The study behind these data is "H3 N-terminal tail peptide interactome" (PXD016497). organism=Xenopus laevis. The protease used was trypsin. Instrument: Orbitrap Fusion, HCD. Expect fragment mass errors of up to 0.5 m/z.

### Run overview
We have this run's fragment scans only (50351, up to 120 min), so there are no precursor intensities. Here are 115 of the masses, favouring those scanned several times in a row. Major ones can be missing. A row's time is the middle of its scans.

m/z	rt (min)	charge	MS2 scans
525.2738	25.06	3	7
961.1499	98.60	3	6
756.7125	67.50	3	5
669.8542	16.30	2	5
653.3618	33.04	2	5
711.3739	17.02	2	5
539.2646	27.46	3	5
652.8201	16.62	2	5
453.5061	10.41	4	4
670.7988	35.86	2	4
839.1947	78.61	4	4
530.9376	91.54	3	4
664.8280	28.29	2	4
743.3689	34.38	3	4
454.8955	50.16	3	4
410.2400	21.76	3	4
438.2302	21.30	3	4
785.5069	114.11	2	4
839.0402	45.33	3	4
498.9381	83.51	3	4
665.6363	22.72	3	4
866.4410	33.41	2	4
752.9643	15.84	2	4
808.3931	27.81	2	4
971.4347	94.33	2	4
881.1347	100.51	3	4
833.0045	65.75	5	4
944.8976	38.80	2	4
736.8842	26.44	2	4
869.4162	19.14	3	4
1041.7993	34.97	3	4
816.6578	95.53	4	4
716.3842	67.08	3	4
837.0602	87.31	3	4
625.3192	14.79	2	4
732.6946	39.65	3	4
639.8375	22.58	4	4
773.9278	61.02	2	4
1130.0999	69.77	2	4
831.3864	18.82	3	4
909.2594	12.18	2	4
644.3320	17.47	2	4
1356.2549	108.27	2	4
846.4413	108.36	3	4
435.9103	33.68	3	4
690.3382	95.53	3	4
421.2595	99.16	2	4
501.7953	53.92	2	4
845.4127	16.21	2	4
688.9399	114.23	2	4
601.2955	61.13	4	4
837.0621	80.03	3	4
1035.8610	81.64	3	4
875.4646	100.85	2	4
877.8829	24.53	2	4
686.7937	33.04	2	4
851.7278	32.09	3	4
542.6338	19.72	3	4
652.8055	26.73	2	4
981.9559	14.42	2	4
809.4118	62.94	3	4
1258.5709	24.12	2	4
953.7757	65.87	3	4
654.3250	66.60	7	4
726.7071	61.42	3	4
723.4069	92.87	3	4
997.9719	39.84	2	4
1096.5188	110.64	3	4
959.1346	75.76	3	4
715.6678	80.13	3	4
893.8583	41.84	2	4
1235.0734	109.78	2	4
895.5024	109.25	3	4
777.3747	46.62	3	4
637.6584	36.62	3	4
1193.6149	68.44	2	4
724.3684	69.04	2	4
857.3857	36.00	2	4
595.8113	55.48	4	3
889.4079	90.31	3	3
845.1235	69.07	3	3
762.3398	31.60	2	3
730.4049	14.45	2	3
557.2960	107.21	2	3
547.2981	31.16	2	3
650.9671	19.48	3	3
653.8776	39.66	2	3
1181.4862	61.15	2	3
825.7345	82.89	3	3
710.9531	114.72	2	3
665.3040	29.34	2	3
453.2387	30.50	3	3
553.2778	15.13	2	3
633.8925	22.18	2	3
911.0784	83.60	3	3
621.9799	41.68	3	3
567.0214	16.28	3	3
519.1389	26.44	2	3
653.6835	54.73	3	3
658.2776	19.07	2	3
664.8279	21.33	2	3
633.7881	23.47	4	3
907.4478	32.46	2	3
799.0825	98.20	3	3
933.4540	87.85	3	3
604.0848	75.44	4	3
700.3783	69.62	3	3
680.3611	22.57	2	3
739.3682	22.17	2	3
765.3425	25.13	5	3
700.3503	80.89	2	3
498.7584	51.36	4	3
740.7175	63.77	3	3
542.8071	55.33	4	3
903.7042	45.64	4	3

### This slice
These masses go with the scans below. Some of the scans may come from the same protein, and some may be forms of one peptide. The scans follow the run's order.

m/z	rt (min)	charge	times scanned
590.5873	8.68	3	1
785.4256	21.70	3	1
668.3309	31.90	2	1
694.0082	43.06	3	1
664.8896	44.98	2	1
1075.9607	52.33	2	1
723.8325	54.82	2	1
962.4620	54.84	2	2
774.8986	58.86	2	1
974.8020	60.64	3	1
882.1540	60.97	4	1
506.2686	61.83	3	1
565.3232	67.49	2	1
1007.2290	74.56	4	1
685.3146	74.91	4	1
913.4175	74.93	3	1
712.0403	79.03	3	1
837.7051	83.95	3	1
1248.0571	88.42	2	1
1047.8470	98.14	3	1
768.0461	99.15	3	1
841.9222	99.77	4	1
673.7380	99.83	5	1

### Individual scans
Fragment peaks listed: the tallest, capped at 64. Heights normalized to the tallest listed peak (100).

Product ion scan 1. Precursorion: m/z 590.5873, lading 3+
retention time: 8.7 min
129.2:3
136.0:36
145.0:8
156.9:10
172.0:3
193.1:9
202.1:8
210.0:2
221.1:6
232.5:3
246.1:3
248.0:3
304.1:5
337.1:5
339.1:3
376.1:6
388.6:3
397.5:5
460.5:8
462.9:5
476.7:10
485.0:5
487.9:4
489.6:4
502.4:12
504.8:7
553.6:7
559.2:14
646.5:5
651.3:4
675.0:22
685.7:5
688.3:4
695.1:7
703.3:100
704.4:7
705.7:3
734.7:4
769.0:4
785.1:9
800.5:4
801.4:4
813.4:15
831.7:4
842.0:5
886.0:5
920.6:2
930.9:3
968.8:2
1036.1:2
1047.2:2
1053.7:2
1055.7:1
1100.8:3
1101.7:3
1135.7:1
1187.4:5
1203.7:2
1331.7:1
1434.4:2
Proposed peptide: SGGYGGSSGSRDYYGSGR (99%)
Fragment ions:
ion	m/z
y4	376.1
y10^2	559.2
y12^2	646.5
y13^2	675.0
y14^2	703.3
y15^2	785.1
y16^2	813.4
y17^2	842.0
b2	145.0
b3	202.1
y1-18	156.9
y11-17	1187.4
a4	337.1
immonium Y	136.0

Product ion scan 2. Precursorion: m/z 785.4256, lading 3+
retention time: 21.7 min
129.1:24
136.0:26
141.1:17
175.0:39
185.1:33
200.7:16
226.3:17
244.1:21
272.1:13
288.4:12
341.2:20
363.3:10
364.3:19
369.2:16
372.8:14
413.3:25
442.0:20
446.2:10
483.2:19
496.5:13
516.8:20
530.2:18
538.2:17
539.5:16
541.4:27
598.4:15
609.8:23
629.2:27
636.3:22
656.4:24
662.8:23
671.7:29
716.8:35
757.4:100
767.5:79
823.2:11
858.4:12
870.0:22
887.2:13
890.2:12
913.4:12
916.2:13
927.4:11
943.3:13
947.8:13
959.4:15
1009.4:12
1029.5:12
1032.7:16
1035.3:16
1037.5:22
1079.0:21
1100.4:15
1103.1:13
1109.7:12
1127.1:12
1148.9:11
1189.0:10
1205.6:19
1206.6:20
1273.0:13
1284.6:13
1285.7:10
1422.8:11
Proposed peptide: no confident match

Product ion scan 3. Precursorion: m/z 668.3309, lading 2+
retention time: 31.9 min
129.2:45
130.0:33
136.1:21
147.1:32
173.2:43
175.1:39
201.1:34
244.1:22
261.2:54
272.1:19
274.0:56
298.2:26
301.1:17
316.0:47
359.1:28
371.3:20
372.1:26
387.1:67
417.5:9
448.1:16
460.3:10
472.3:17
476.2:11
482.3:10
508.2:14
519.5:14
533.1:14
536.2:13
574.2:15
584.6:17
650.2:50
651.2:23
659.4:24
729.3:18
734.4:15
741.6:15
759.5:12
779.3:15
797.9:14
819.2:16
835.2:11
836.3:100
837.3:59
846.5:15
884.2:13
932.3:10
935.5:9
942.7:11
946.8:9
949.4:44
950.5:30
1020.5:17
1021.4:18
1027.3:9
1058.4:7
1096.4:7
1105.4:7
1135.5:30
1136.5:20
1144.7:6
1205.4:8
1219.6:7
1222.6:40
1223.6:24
Proposed peptide: ISDALGENFQNK (99%)
Fragment ions:
ion	m/z
y1	147.1
y2	261.2
y4	536.2
y5	650.2
y6	779.3
y7	836.3
y8	949.4
y9	1020.5
y10	1135.5
y11	1222.6
b2	201.1
b3	316.0
b4	387.1
y2-17	244.1
y3-17	372.1
b3-18	298.2
b5-18	482.3
b10-17	1058.4
a4	359.1
a5	472.3
prec-18^2	659.4
y5 isotope	651.2
y7 isotope	837.3
y8 isotope	950.5
y10 isotope	1136.5
y11 isotope	1223.6

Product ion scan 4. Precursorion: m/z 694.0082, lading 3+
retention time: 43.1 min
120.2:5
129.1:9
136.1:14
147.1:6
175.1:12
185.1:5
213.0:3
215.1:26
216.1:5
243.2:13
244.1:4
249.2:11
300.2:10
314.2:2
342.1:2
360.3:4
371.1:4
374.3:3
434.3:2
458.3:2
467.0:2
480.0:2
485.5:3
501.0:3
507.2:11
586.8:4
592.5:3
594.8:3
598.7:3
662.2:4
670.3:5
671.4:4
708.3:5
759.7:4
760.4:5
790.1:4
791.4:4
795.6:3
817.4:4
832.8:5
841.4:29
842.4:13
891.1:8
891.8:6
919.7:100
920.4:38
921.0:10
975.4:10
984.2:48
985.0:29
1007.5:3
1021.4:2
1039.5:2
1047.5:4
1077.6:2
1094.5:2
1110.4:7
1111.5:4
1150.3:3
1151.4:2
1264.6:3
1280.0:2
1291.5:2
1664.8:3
Proposed peptide: IEGVYARDETEFYFGKR (99%)
Fragment ions:
ion	m/z
y1	175.1
y3	360.3
y5	670.3
y6	817.4
y8	1047.5
y10	1291.5
y13^2	841.4
y14^2	891.1
y15^2	919.7
y16^2	984.2
b2	243.2
b3	300.2
y3-18	342.1
y13-17	1664.8
a2	215.1
y4 or y12^3	507.2
y16-18^2 or y16-17^2	975.4
immonium F	120.2
immonium Y	136.1

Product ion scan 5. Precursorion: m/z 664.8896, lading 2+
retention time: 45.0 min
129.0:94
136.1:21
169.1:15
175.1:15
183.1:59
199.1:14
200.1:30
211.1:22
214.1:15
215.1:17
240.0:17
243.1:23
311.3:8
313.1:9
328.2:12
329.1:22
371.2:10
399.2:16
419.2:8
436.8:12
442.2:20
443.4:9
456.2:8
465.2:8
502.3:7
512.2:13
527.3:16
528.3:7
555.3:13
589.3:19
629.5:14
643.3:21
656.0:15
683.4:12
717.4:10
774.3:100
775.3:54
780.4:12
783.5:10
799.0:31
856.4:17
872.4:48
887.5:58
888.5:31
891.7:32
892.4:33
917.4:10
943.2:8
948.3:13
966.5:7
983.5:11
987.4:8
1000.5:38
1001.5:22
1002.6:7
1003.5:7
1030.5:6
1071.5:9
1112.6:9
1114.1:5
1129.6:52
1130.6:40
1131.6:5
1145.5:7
Proposed peptide: AKELLGQGLLMR (99%)
Fragment ions:
ion	m/z
y1	175.1
y3	419.2
y5	589.3
y6	717.4
y7	774.3
y8	887.5
y9	1000.5
y10	1129.6
y11^2	629.5
b2	200.1
b3	329.1
b4	442.2
b5	555.3
b8^2	399.2
b10^2	512.2
y10-17	1112.6
b2-17	183.1
b8-17	780.4
b9-18	892.4
a5	527.3
prec-18^2	656.0
y7 isotope	775.3
y8 isotope	888.5
y9 isotope	1001.5
y10 isotope	1130.6

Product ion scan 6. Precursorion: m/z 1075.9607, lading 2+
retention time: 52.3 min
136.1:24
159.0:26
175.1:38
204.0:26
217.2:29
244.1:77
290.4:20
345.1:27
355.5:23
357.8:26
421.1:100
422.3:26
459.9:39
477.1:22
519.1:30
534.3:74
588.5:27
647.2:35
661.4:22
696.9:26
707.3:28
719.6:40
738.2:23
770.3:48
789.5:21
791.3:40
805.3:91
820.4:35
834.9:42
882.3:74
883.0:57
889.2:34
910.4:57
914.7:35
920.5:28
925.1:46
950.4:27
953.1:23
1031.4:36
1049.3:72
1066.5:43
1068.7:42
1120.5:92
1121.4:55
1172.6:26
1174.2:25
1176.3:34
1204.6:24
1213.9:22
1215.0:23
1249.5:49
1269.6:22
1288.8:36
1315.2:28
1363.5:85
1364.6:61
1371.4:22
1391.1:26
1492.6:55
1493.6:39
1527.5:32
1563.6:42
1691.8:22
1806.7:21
Proposed peptide: SEQDQAENEAEDSAILMDR (99%)
Fragment ions:
ion	m/z
y1	175.1
y3	421.1
y4	534.3
y5	647.2
y7	805.3
y8	920.5
y9	1049.3
y10	1120.5
y11	1249.5
y12	1363.5
y13	1492.6
y14	1563.6
y15	1691.8
y16	1806.7
b2	217.2
b3	345.1
b4	459.9
b9	1031.4
y3 isotope	422.3
y10 isotope	1121.4
y12 isotope	1364.6
y13 isotope	1493.6

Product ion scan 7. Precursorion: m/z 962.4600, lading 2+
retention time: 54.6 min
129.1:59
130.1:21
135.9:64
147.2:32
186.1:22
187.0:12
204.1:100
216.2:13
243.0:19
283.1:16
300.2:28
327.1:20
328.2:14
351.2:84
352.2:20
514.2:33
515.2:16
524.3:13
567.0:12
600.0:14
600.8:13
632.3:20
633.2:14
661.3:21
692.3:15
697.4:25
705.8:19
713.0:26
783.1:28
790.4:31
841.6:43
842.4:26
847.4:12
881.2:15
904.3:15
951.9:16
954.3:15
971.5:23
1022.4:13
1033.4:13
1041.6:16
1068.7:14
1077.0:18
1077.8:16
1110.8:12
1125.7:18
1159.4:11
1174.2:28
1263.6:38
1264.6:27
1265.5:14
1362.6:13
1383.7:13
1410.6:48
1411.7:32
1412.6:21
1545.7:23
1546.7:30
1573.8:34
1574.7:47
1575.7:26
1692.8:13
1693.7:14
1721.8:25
Relative to scan 4, this peptide measures about 156.10 Da lighter. The peaks in common include scan 4's b2 and b3. Moved by the same mass, divided by the ion's charge: that scan's y3 to 204.1 (y2 here), y5 to 514.2 (y4 here), y6 to 661.3 (y5 here), y15^2 to 841.6 (y14^2 here).
Proposed peptide: IEGVYARDETEFYFGK (99%)
Fragment ions:
ion	m/z
y1	147.2
y2	204.1
y3	351.2
y4	514.2
y5	661.3
y6	790.4
y11	1362.6
y14^2	841.6
b2	243.0
b3	300.2
b8	904.3
b9	1033.4
b11	1263.6
b11^2	632.3
b12	1410.6
b12^2	705.8
b13	1573.8
y1-18	129.1
y2-18	186.1
b3-17	283.1
a13	1545.7
a14	1692.8
immonium Y	135.9
y3 isotope	352.2
b11 isotope	1264.6
b12 isotope	1411.7

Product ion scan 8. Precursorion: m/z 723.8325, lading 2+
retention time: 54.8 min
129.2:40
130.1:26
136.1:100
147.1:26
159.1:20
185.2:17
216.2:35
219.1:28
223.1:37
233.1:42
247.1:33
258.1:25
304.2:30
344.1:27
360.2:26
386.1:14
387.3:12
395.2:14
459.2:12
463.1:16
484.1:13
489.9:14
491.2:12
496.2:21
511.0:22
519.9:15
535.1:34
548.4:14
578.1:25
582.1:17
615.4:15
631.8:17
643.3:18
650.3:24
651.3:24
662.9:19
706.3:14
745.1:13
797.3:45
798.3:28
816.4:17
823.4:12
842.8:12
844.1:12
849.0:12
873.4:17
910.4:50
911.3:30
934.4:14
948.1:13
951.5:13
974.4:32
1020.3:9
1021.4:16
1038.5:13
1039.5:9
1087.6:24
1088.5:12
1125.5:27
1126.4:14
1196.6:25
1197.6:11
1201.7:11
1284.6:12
Proposed peptide: YSASQLFDMQEK (99%)
Fragment ions:
ion	m/z
y1	147.1
y4	535.1
y6	797.3
y7	910.4
y8	1038.5
y8^2	519.9
y9	1125.5
y10	1196.6
y1-18	129.2
y2-18	258.1
y8-17	1021.4
b2-18	233.1
a2	223.1
y5 or b6	650.3
y6 isotope	798.3
y7 isotope	911.3
y8 isotope	1039.5
y9 isotope	1126.4
y10 isotope	1197.6

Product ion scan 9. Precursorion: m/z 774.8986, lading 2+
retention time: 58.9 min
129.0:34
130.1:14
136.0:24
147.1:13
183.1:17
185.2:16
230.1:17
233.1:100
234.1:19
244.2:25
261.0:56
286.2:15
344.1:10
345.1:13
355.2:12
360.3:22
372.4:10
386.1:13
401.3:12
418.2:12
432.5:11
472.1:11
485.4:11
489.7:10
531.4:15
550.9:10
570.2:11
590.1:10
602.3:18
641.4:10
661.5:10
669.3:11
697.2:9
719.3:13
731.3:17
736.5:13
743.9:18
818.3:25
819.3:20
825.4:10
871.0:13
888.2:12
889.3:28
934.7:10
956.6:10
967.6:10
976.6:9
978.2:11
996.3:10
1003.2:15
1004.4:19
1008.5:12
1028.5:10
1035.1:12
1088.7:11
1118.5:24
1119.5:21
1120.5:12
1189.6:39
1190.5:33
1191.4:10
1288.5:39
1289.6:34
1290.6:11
Proposed peptide: FIVADNASEALEAAK (99%)
Fragment ions:
ion	m/z
y1	147.1
y4	418.2
y5	531.4
y6	602.3
y9	889.3
y11	1118.5
y12	1189.6
y13	1288.5
b2	261.0
b3	360.3
y1-18	129.0
a2	233.1
y7 or b7	731.3
y8 or b8	818.3
y11 isotope	1119.5
y12 isotope	1190.5
y13 isotope	1289.6

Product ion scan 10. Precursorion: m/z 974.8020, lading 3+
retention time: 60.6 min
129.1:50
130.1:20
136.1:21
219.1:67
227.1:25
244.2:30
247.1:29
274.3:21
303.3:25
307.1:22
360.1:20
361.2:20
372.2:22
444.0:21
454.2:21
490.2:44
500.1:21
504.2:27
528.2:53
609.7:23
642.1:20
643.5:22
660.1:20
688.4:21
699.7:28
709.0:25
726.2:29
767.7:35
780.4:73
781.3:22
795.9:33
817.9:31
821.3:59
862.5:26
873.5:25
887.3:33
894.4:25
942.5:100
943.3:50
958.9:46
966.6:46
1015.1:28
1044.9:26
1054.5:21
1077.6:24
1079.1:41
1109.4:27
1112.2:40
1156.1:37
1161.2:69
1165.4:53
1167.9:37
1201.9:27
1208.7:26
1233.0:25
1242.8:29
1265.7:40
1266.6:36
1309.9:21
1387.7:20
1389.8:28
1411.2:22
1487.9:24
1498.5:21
Proposed peptide: FVNEIYKIEEPGSTYLNTES[Phospho]PQKR (90%)
Fragment ions:
ion	m/z
y2	303.3
y4	528.2
y11^2	709.0
y16^2	958.9
y17^2	1015.1
y18^2	1079.1
b2	247.1
b3	361.2
b4	490.2
b7	894.4
b8^2	504.2
b10	1265.7
y6-98	726.2
y9-98	1054.5
y11-98^2	660.1
a2	219.1
y14-98^2 or y13^2	780.4
immonium Y	136.1
b10 isotope	1266.6

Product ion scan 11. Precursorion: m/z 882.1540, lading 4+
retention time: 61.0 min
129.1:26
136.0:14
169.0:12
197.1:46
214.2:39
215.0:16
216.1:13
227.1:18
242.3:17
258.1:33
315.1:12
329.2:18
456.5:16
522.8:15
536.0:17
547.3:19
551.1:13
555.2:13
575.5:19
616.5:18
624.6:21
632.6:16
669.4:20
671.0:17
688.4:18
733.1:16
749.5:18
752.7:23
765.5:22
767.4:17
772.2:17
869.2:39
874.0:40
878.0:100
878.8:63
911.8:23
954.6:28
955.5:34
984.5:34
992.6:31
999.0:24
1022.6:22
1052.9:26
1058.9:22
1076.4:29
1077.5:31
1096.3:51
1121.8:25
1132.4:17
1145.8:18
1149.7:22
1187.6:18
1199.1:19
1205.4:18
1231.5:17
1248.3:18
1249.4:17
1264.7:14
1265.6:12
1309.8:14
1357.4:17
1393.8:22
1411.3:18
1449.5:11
Proposed peptide: QLSTEQESKSEQDQAENEAEDSAILMDRLCK (90%)
Fragment ions:
ion	m/z
y6	765.5
y10	1149.7
y10^2	575.5
y11	1264.7
y12	1393.8
y13^2	733.1
y17^2	954.6
y19^2	1076.4
y22^2	1248.3
b2	242.3
b3	329.2
b11^2	624.6
b6-18	669.4
b18-18^2	1022.6
a2	214.2
prec-18^4	878.0
y11 isotope	1265.6

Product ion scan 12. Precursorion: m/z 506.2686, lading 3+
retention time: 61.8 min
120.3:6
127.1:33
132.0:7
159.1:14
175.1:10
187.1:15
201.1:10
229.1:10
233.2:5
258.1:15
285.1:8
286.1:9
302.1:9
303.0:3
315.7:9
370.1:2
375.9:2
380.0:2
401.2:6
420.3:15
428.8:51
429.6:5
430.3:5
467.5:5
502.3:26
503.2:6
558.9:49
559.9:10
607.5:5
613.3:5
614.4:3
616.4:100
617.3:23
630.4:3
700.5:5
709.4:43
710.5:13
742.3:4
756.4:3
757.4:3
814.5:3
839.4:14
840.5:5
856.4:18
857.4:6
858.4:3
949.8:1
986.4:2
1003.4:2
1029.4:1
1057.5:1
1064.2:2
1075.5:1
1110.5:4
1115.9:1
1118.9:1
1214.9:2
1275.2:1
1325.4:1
Proposed peptide: VWDLFPEAERVR (99%)
Fragment ions:
ion	m/z
y1	175.1
y3	430.3
y5	630.4
y5^2	315.7
y7	856.4
y7^2	428.8
y8	1003.4
y8^2	502.3
y9^2	558.9
y10^2	616.4
y11^2	709.4
b2	286.1
b3	401.2
b3^2	201.1
y6-17	742.3
y7-17	839.4
y8-17	986.4
y11-18^2	700.5
a2	258.1
immonium F	120.3
immonium W	159.1
y7-17 isotope	840.5
y7 isotope	857.4

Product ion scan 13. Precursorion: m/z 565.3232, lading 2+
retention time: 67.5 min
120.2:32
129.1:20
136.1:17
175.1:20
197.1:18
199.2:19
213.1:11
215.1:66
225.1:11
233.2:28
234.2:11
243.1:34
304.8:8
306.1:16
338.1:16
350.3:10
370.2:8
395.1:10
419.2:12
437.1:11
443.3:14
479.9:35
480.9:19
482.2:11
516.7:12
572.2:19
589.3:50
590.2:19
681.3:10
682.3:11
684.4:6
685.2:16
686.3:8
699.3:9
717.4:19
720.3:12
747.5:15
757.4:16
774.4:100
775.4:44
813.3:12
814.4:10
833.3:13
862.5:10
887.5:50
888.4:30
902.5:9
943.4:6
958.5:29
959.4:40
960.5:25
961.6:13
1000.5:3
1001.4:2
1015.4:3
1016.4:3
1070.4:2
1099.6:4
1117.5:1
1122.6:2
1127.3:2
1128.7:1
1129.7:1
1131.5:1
Against scan 5, this peptide measures about 199.13 Da lighter. Shared peaks include that scan's y1, y3, y5, y6, y7, y8 and y9. Shifted by that mass: scan 5's b4 to 243.1 (b2 here).
Proposed peptide: ELLGQGLLMR (99%)
Fragment ions:
ion	m/z
y1	175.1
y2	306.1
y3	419.2
y5	589.3
y6	717.4
y7	774.4
y8	887.5
y9	1000.5
b2	243.1
y7-17	757.4
b2-18	225.1
b3-18	338.1
b4-18	395.1
a2	215.1
y5 isotope	590.2
y7 isotope	775.4
y8 isotope	888.4
y9 isotope	1001.4

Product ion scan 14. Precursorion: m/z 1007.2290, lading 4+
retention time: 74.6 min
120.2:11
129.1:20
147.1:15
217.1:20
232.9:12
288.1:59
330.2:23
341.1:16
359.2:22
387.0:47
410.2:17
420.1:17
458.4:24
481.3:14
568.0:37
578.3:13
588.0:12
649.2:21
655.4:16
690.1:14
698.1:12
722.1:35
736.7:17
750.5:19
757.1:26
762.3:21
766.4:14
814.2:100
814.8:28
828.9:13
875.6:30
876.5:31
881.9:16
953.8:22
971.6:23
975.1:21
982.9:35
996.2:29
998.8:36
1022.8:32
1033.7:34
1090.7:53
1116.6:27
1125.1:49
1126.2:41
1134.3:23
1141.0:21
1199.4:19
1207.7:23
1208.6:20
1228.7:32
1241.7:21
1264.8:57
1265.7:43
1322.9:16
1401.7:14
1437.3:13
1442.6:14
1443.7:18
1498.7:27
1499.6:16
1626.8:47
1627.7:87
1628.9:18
Proposed peptide: SNTTSKPSHSVDAHTAEVNCLSFNPYSEFILATGSADK (90%)
Fragment ions:
ion	m/z
y1	147.1
y4	420.1
y6	578.3
y7	649.2
y8	762.3
y9	875.6
y10	1022.8
y13	1401.7
y14	1498.7
b12	1241.7
b19^2	982.9
b19^3	655.4
b20^2	1033.7
b20^3	690.1
b21^2	1090.7
b22^2	1134.3
b23^2	1207.7
b24^2	1264.8
y1-18	129.1
b22-18^2	1125.1
immonium F	120.2
y14 isotope	1499.6

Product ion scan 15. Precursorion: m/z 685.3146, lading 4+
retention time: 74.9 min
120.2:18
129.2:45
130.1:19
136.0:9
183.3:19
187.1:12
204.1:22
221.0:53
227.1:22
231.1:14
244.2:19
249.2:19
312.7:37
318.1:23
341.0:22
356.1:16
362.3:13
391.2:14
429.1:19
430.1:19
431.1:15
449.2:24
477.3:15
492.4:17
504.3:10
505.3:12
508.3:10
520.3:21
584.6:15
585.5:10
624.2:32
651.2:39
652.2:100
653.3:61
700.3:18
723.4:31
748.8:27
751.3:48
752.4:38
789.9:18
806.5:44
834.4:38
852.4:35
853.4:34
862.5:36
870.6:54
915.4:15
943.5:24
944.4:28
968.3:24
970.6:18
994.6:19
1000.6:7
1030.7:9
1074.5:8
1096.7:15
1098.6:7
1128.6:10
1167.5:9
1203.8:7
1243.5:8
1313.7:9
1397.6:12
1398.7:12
Proposed peptide: SRGFGFVTFENVDDAKDAMMAMNGK (99%)
Fragment ions:
ion	m/z
y2	204.1
y3	318.1
y4	449.2
y5	520.3
y6	651.2
y9	968.3
y11	1167.5
y13	1397.6
y14^2	748.8
y16^2	870.6
y18^2	994.6
b5	505.3
b6	652.2
b7	751.3
b8	852.4
b10	1128.6
b17^2	943.5
y2-17	187.1
b2-17	227.1
b4-18	430.1
b8-18	834.4
b2 or b5-18^2	244.2
y13 isotope	1398.7

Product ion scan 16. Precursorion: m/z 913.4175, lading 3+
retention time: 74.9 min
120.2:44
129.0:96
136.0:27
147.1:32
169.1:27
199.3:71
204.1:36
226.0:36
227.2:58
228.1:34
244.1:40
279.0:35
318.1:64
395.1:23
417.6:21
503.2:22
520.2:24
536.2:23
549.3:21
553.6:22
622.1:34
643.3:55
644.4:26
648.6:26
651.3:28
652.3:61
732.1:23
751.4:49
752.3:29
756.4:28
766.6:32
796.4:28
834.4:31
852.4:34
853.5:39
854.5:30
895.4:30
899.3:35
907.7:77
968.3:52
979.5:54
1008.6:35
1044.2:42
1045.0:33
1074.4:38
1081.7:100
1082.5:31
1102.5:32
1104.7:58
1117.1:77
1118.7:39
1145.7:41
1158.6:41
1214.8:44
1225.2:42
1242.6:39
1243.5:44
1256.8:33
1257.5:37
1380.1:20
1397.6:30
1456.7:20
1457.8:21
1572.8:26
Same neutral mass as scan 15, at another charge and at about the same time. The peaks in common include scan 15's b7, b8, y2, y3, y5, y6, y9 and y13.
Proposed peptide: SRGFGFVTFENVDDAKDAMMAMNGK (99%)
Fragment ions:
ion	m/z
y1	147.1
y2	204.1
y3	318.1
y5	520.2
y6	651.3
y8	853.5
y9	968.3
y13	1397.6
y19^2	1044.2
b2	244.1
b6	652.3
b7	751.4
b8	852.4
b11	1242.6
b11^2	622.1
b13	1456.7
b21^2	1145.7
y1-18	129.0
y5-17	503.2
b8-18	834.4
prec-18^3	907.7
immonium F	120.2
b7 isotope	752.3
b13 isotope	1457.8

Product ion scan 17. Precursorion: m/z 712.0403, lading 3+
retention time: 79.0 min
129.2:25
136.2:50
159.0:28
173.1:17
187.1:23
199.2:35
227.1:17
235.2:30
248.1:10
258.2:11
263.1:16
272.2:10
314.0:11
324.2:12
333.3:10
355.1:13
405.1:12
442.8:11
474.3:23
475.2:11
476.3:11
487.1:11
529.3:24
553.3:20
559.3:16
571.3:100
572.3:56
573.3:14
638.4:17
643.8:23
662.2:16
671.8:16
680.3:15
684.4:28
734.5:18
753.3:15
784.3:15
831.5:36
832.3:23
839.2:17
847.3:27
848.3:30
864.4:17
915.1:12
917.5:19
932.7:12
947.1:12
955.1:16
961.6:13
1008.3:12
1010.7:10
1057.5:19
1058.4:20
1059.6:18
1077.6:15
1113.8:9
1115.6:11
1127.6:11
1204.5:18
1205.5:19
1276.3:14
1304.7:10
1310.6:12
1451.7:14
Proposed peptide: LLDEERSVDFVFIPPETK (99%)
Fragment ions:
ion	m/z
y2	248.1
y4	474.3
y5	571.3
y6	684.4
y7	831.5
y9	1077.6
b2	227.1
b9	1057.5
b9^2	529.3
b10	1204.5
y1-18	129.2
y5-18	553.3
b3-18	324.2
a2	199.2

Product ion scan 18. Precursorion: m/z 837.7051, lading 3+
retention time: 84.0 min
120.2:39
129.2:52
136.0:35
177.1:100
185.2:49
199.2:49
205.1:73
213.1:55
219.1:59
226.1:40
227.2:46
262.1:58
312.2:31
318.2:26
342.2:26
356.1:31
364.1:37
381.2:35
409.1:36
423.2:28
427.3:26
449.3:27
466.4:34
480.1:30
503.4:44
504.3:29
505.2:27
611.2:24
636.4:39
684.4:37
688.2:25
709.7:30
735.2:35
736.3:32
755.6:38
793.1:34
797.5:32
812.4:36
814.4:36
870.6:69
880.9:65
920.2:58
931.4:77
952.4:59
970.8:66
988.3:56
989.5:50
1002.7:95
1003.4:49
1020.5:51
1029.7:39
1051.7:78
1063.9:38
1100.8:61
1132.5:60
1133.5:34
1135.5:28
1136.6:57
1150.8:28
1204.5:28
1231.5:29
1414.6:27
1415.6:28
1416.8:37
Proposed peptide: GFGFVTFENVDDAKDAM[Oxidation]MAMNGK (50%); alternatively GFGFVTFENVDDAKDAMM[Oxidation]AMNGK (35%); alternatively other (15%)
The site of the modification is ambiguous.
Fragment ions (top candidate):
ion	m/z
y3	318.2
y4	449.3
y17^2	952.4
y18^2	1002.7
b2	205.1
b3	262.1
b4	409.1
b17^2	931.4
y1-18	129.2
a2	177.1
immonium F	120.2

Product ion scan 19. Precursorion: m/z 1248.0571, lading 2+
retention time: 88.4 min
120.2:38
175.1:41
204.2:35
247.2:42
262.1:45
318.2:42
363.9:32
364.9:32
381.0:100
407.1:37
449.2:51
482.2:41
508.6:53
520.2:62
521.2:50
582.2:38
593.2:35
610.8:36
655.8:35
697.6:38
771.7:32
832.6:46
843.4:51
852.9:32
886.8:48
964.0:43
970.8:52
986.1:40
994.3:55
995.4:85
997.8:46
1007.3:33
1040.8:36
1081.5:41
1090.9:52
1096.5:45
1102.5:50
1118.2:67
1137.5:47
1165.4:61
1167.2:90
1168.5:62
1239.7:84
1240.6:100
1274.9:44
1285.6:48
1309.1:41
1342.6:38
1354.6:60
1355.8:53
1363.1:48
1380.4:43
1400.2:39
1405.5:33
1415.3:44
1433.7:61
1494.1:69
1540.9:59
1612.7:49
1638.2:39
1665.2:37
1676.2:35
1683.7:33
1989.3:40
Against scan 15, the neutral mass is about 243.13 Da lighter. Recurring here: scan 15's y2, y3, y4, y5, y11 and y18^2. Shifted by that mass: scan 15's b5 to 262.1 (b3 here).
Proposed peptide: GFGFVTFENVDDAKDAMMAMNGK (90%)
Fragment ions:
ion	m/z
y2	204.2
y3	318.2
y4	449.2
y5	520.2
y10	1096.5
y11	1167.2
y18^2	994.3
b3	262.1
immonium F	120.2

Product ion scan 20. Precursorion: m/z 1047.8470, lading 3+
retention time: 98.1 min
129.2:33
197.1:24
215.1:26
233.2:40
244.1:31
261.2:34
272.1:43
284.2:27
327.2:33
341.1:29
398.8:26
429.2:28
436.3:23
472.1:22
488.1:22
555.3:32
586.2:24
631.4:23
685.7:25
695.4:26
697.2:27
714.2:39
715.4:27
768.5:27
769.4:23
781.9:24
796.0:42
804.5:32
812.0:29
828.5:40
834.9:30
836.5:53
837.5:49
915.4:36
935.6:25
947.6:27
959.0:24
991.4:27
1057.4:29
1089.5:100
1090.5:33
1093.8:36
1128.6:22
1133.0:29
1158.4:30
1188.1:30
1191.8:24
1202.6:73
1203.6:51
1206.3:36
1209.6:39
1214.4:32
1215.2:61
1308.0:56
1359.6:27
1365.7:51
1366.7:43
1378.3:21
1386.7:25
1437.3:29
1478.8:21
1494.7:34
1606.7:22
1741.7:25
Proposed peptide: VGSQGVDAPAQTNYFLQYISSSLENSTHK (99%)
Fragment ions:
ion	m/z
y2	284.2
y4	472.1
y5	586.2
y6	715.4
y7	828.5
y8	915.4
y10	1089.5
y11	1202.6
y12	1365.7
y14	1606.7
y16^2	959.0
y23^2	1308.0
b3	244.1
b5	429.2
b5^2	215.1
b8	714.2
b15^2	768.5
b14-18^2	685.7
a2 or y1-18	129.2
b8-17 or y6-18	697.2
y21^2 or b23^2	1214.4
y10 isotope	1090.5
y11 isotope	1203.6
y12 isotope	1366.7

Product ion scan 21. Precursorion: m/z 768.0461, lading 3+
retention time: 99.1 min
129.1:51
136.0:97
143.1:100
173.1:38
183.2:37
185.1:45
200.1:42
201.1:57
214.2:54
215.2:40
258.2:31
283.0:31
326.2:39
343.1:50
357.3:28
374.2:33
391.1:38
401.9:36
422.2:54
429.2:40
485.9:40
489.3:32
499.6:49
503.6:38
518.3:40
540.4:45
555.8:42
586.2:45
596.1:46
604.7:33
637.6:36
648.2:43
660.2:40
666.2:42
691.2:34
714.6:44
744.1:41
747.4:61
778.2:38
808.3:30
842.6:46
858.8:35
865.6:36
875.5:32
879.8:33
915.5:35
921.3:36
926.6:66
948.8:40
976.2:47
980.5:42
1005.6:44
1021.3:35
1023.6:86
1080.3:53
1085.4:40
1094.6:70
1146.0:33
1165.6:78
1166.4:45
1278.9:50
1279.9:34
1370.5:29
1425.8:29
Proposed peptide: AAAEIYEEFLAAFEGGDGSKVK (99%)
Fragment ions:
ion	m/z
y3	374.2
y5	518.3
y8	747.4
y10	1023.6
y11	1094.6
y12	1165.6
y13	1278.9
y14	1425.8
y15^2	778.2
y16^2	842.6
y18^2	980.5
b2	143.1
b3	214.2
b4	343.1
b11^2	604.7
b18^2	921.3
y3-17	357.3
immonium Y	136.0
y12 isotope	1166.4
y13 isotope	1279.9

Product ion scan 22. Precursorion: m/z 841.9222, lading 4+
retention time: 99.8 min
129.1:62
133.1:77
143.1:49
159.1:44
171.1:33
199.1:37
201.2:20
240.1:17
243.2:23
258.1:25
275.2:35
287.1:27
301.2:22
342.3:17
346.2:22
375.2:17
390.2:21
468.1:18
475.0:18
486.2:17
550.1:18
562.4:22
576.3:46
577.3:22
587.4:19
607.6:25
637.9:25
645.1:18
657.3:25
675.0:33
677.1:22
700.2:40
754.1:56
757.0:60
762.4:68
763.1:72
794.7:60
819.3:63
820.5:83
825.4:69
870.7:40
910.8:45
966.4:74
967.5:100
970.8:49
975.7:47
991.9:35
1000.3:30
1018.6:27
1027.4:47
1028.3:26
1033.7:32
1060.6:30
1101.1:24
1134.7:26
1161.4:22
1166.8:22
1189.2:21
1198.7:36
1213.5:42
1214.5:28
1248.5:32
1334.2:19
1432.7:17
Proposed peptide: AVFTGHSAVVEDVAWHLLHESLFGSVADDQK (99%)
Fragment ions:
ion	m/z
y2	275.2
y3	390.2
y5	576.3
y7	762.4
y8	819.3
y9	966.4
y11	1166.8
y13	1432.7
y17^2	991.9
y18^2	1027.4
y21^2	1198.7
y22^2	1248.5
b2	171.1
b7	700.2
b11^2	550.1
b12	1213.5
b17^2	910.8
b18^3	645.1
b21^3	763.1
y1-18	129.1
y2-17	258.1
a2	143.1
b12^2 or b17^3	607.6
y6-18 or b13^2	657.3
immonium W	159.1
y5 isotope	577.3
b12 isotope	1214.5

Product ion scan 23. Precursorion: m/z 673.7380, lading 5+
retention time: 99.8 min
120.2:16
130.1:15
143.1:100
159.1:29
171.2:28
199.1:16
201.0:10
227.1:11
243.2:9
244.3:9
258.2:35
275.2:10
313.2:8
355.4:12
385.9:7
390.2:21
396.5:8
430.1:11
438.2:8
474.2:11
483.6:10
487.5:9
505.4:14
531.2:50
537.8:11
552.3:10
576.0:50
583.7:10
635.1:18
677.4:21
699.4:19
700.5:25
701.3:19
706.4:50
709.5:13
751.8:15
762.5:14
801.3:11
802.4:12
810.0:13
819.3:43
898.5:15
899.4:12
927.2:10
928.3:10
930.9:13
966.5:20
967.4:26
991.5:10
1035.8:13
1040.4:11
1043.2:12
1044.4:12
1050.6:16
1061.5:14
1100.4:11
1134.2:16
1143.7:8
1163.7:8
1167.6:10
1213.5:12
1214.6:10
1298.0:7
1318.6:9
Same neutral mass as scan 22, in a different charge state and at about the same time. The peaks in common include scan 22's b12, y2, y3, y5, y7, y8, y9 and y17^2.
Proposed peptide: AVFTGHSAVVEDVAWHLLHESLFGSVADDQK (99%)
Fragment ions:
ion	m/z
y2	275.2
y3	390.2
y4	505.4
y5	576.0
y7	762.5
y8	819.3
y9	966.5
y16^2	898.5
y17^2	991.5
y20^2	1134.2
y23^2	1298.0
b2	171.2
b7	700.5
b12	1213.5
b18^2	967.4
b19^2	1035.8
b20^2	1100.4
b21^2	1143.7
y1-17	130.1
y2-17	258.2
y8-17	802.4
y10-18	1061.5
a2	143.1
immonium F	120.2
immonium W	159.1
b12 isotope	1214.6

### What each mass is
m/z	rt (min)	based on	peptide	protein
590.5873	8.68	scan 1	SGGYGGSSGSRDYYGSGR	cirbp-a
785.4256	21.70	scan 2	unknown	-
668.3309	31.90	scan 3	ISDALGENFQNK	sec31b.L
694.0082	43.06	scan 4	IEGVYARDETEFYFGKR	rpl35a
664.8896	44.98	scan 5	AKELLGQGLLMR	eif3c
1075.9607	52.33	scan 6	SEQDQAENEAEDSAILMDR	eif3c
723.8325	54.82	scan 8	YSASQLFDMQEK	rif1.S
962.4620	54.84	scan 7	IEGVYARDETEFYFGK	rpl35a
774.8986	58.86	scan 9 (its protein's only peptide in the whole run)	FIVADNASEALEAAK	suclg2.L (rests on one peptide)
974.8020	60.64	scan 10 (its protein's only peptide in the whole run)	FVNEIYKIEEPGSTYLNTES[Phospho]PQKR	uhrf1 (rests on one peptide)
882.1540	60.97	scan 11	QLSTEQESKSEQDQAENEAEDSAILMDRLCK	eif3c
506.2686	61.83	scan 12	VWDLFPEAERVR	eif3c
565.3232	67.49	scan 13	ELLGQGLLMR	eif3c
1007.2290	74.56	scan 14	SNTTSKPSHSVDAHTAEVNCLSFNPYSEFILATGSADK	rbbp7
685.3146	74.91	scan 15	SRGFGFVTFENVDDAKDAMMAMNGK	cirbp-a
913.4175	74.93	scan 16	SRGFGFVTFENVDDAKDAMMAMNGK	cirbp-a
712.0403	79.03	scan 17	LLDEERSVDFVFIPPETK	rif1.S
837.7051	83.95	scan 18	GFGFVTFENVDDAKDAM[Oxidation]MAMNGK (site uncertain)	cirbp-a
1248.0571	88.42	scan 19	GFGFVTFENVDDAKDAMMAMNGK	cirbp-a
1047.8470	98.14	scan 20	VGSQGVDAPAQTNYFLQYISSSLENSTHK	a variant or close relative of ranbp3.L
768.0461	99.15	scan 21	AAAEIYEEFLAAFEGGDGSKVK	a variant or close relative of u2surp.L
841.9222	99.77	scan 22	AVFTGHSAVVEDVAWHLLHESLFGSVADDQK	rbbp7
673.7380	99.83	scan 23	AVFTGHSAVVEDVAWHLLHESLFGSVADDQK	rbbp7

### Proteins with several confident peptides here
- Scans 1, 15, 16, 18 and 19: 3 peptides of Cold-inducible RNA-binding protein A (cirbp-a, O93235). These scans cover residues 45-69 and 125-142 of its 166 residues.
- Scans 4 and 7: 2 peptides of Large ribosomal subunit protein eL33 (rpl35a, P02434). These scans cover residues 30-46 of its 110 residues.
- Scans 5, 6, 11, 12 and 13: 5 peptides of Eukaryotic translation initiation factor 3 subunit C (eif3c, Q4QR58). These scans cover residues 525-555, 644-655 and 767-778 of its 926 residues.
- Scans 8 and 17: 2 peptides of replication Timing regulatory factor 1 S homeolog isoform X1 (rif1.S, A0A1L8EP28). These scans cover residues 1043-1060 and 2290-2301 of its 2326 residues.
- Scans 14, 22 and 23: 2 peptides of Histone-binding protein RBBP7 (rbbp7, Q8AVH1). These scans cover residues 220-250 and 258-295 of its 425 residues.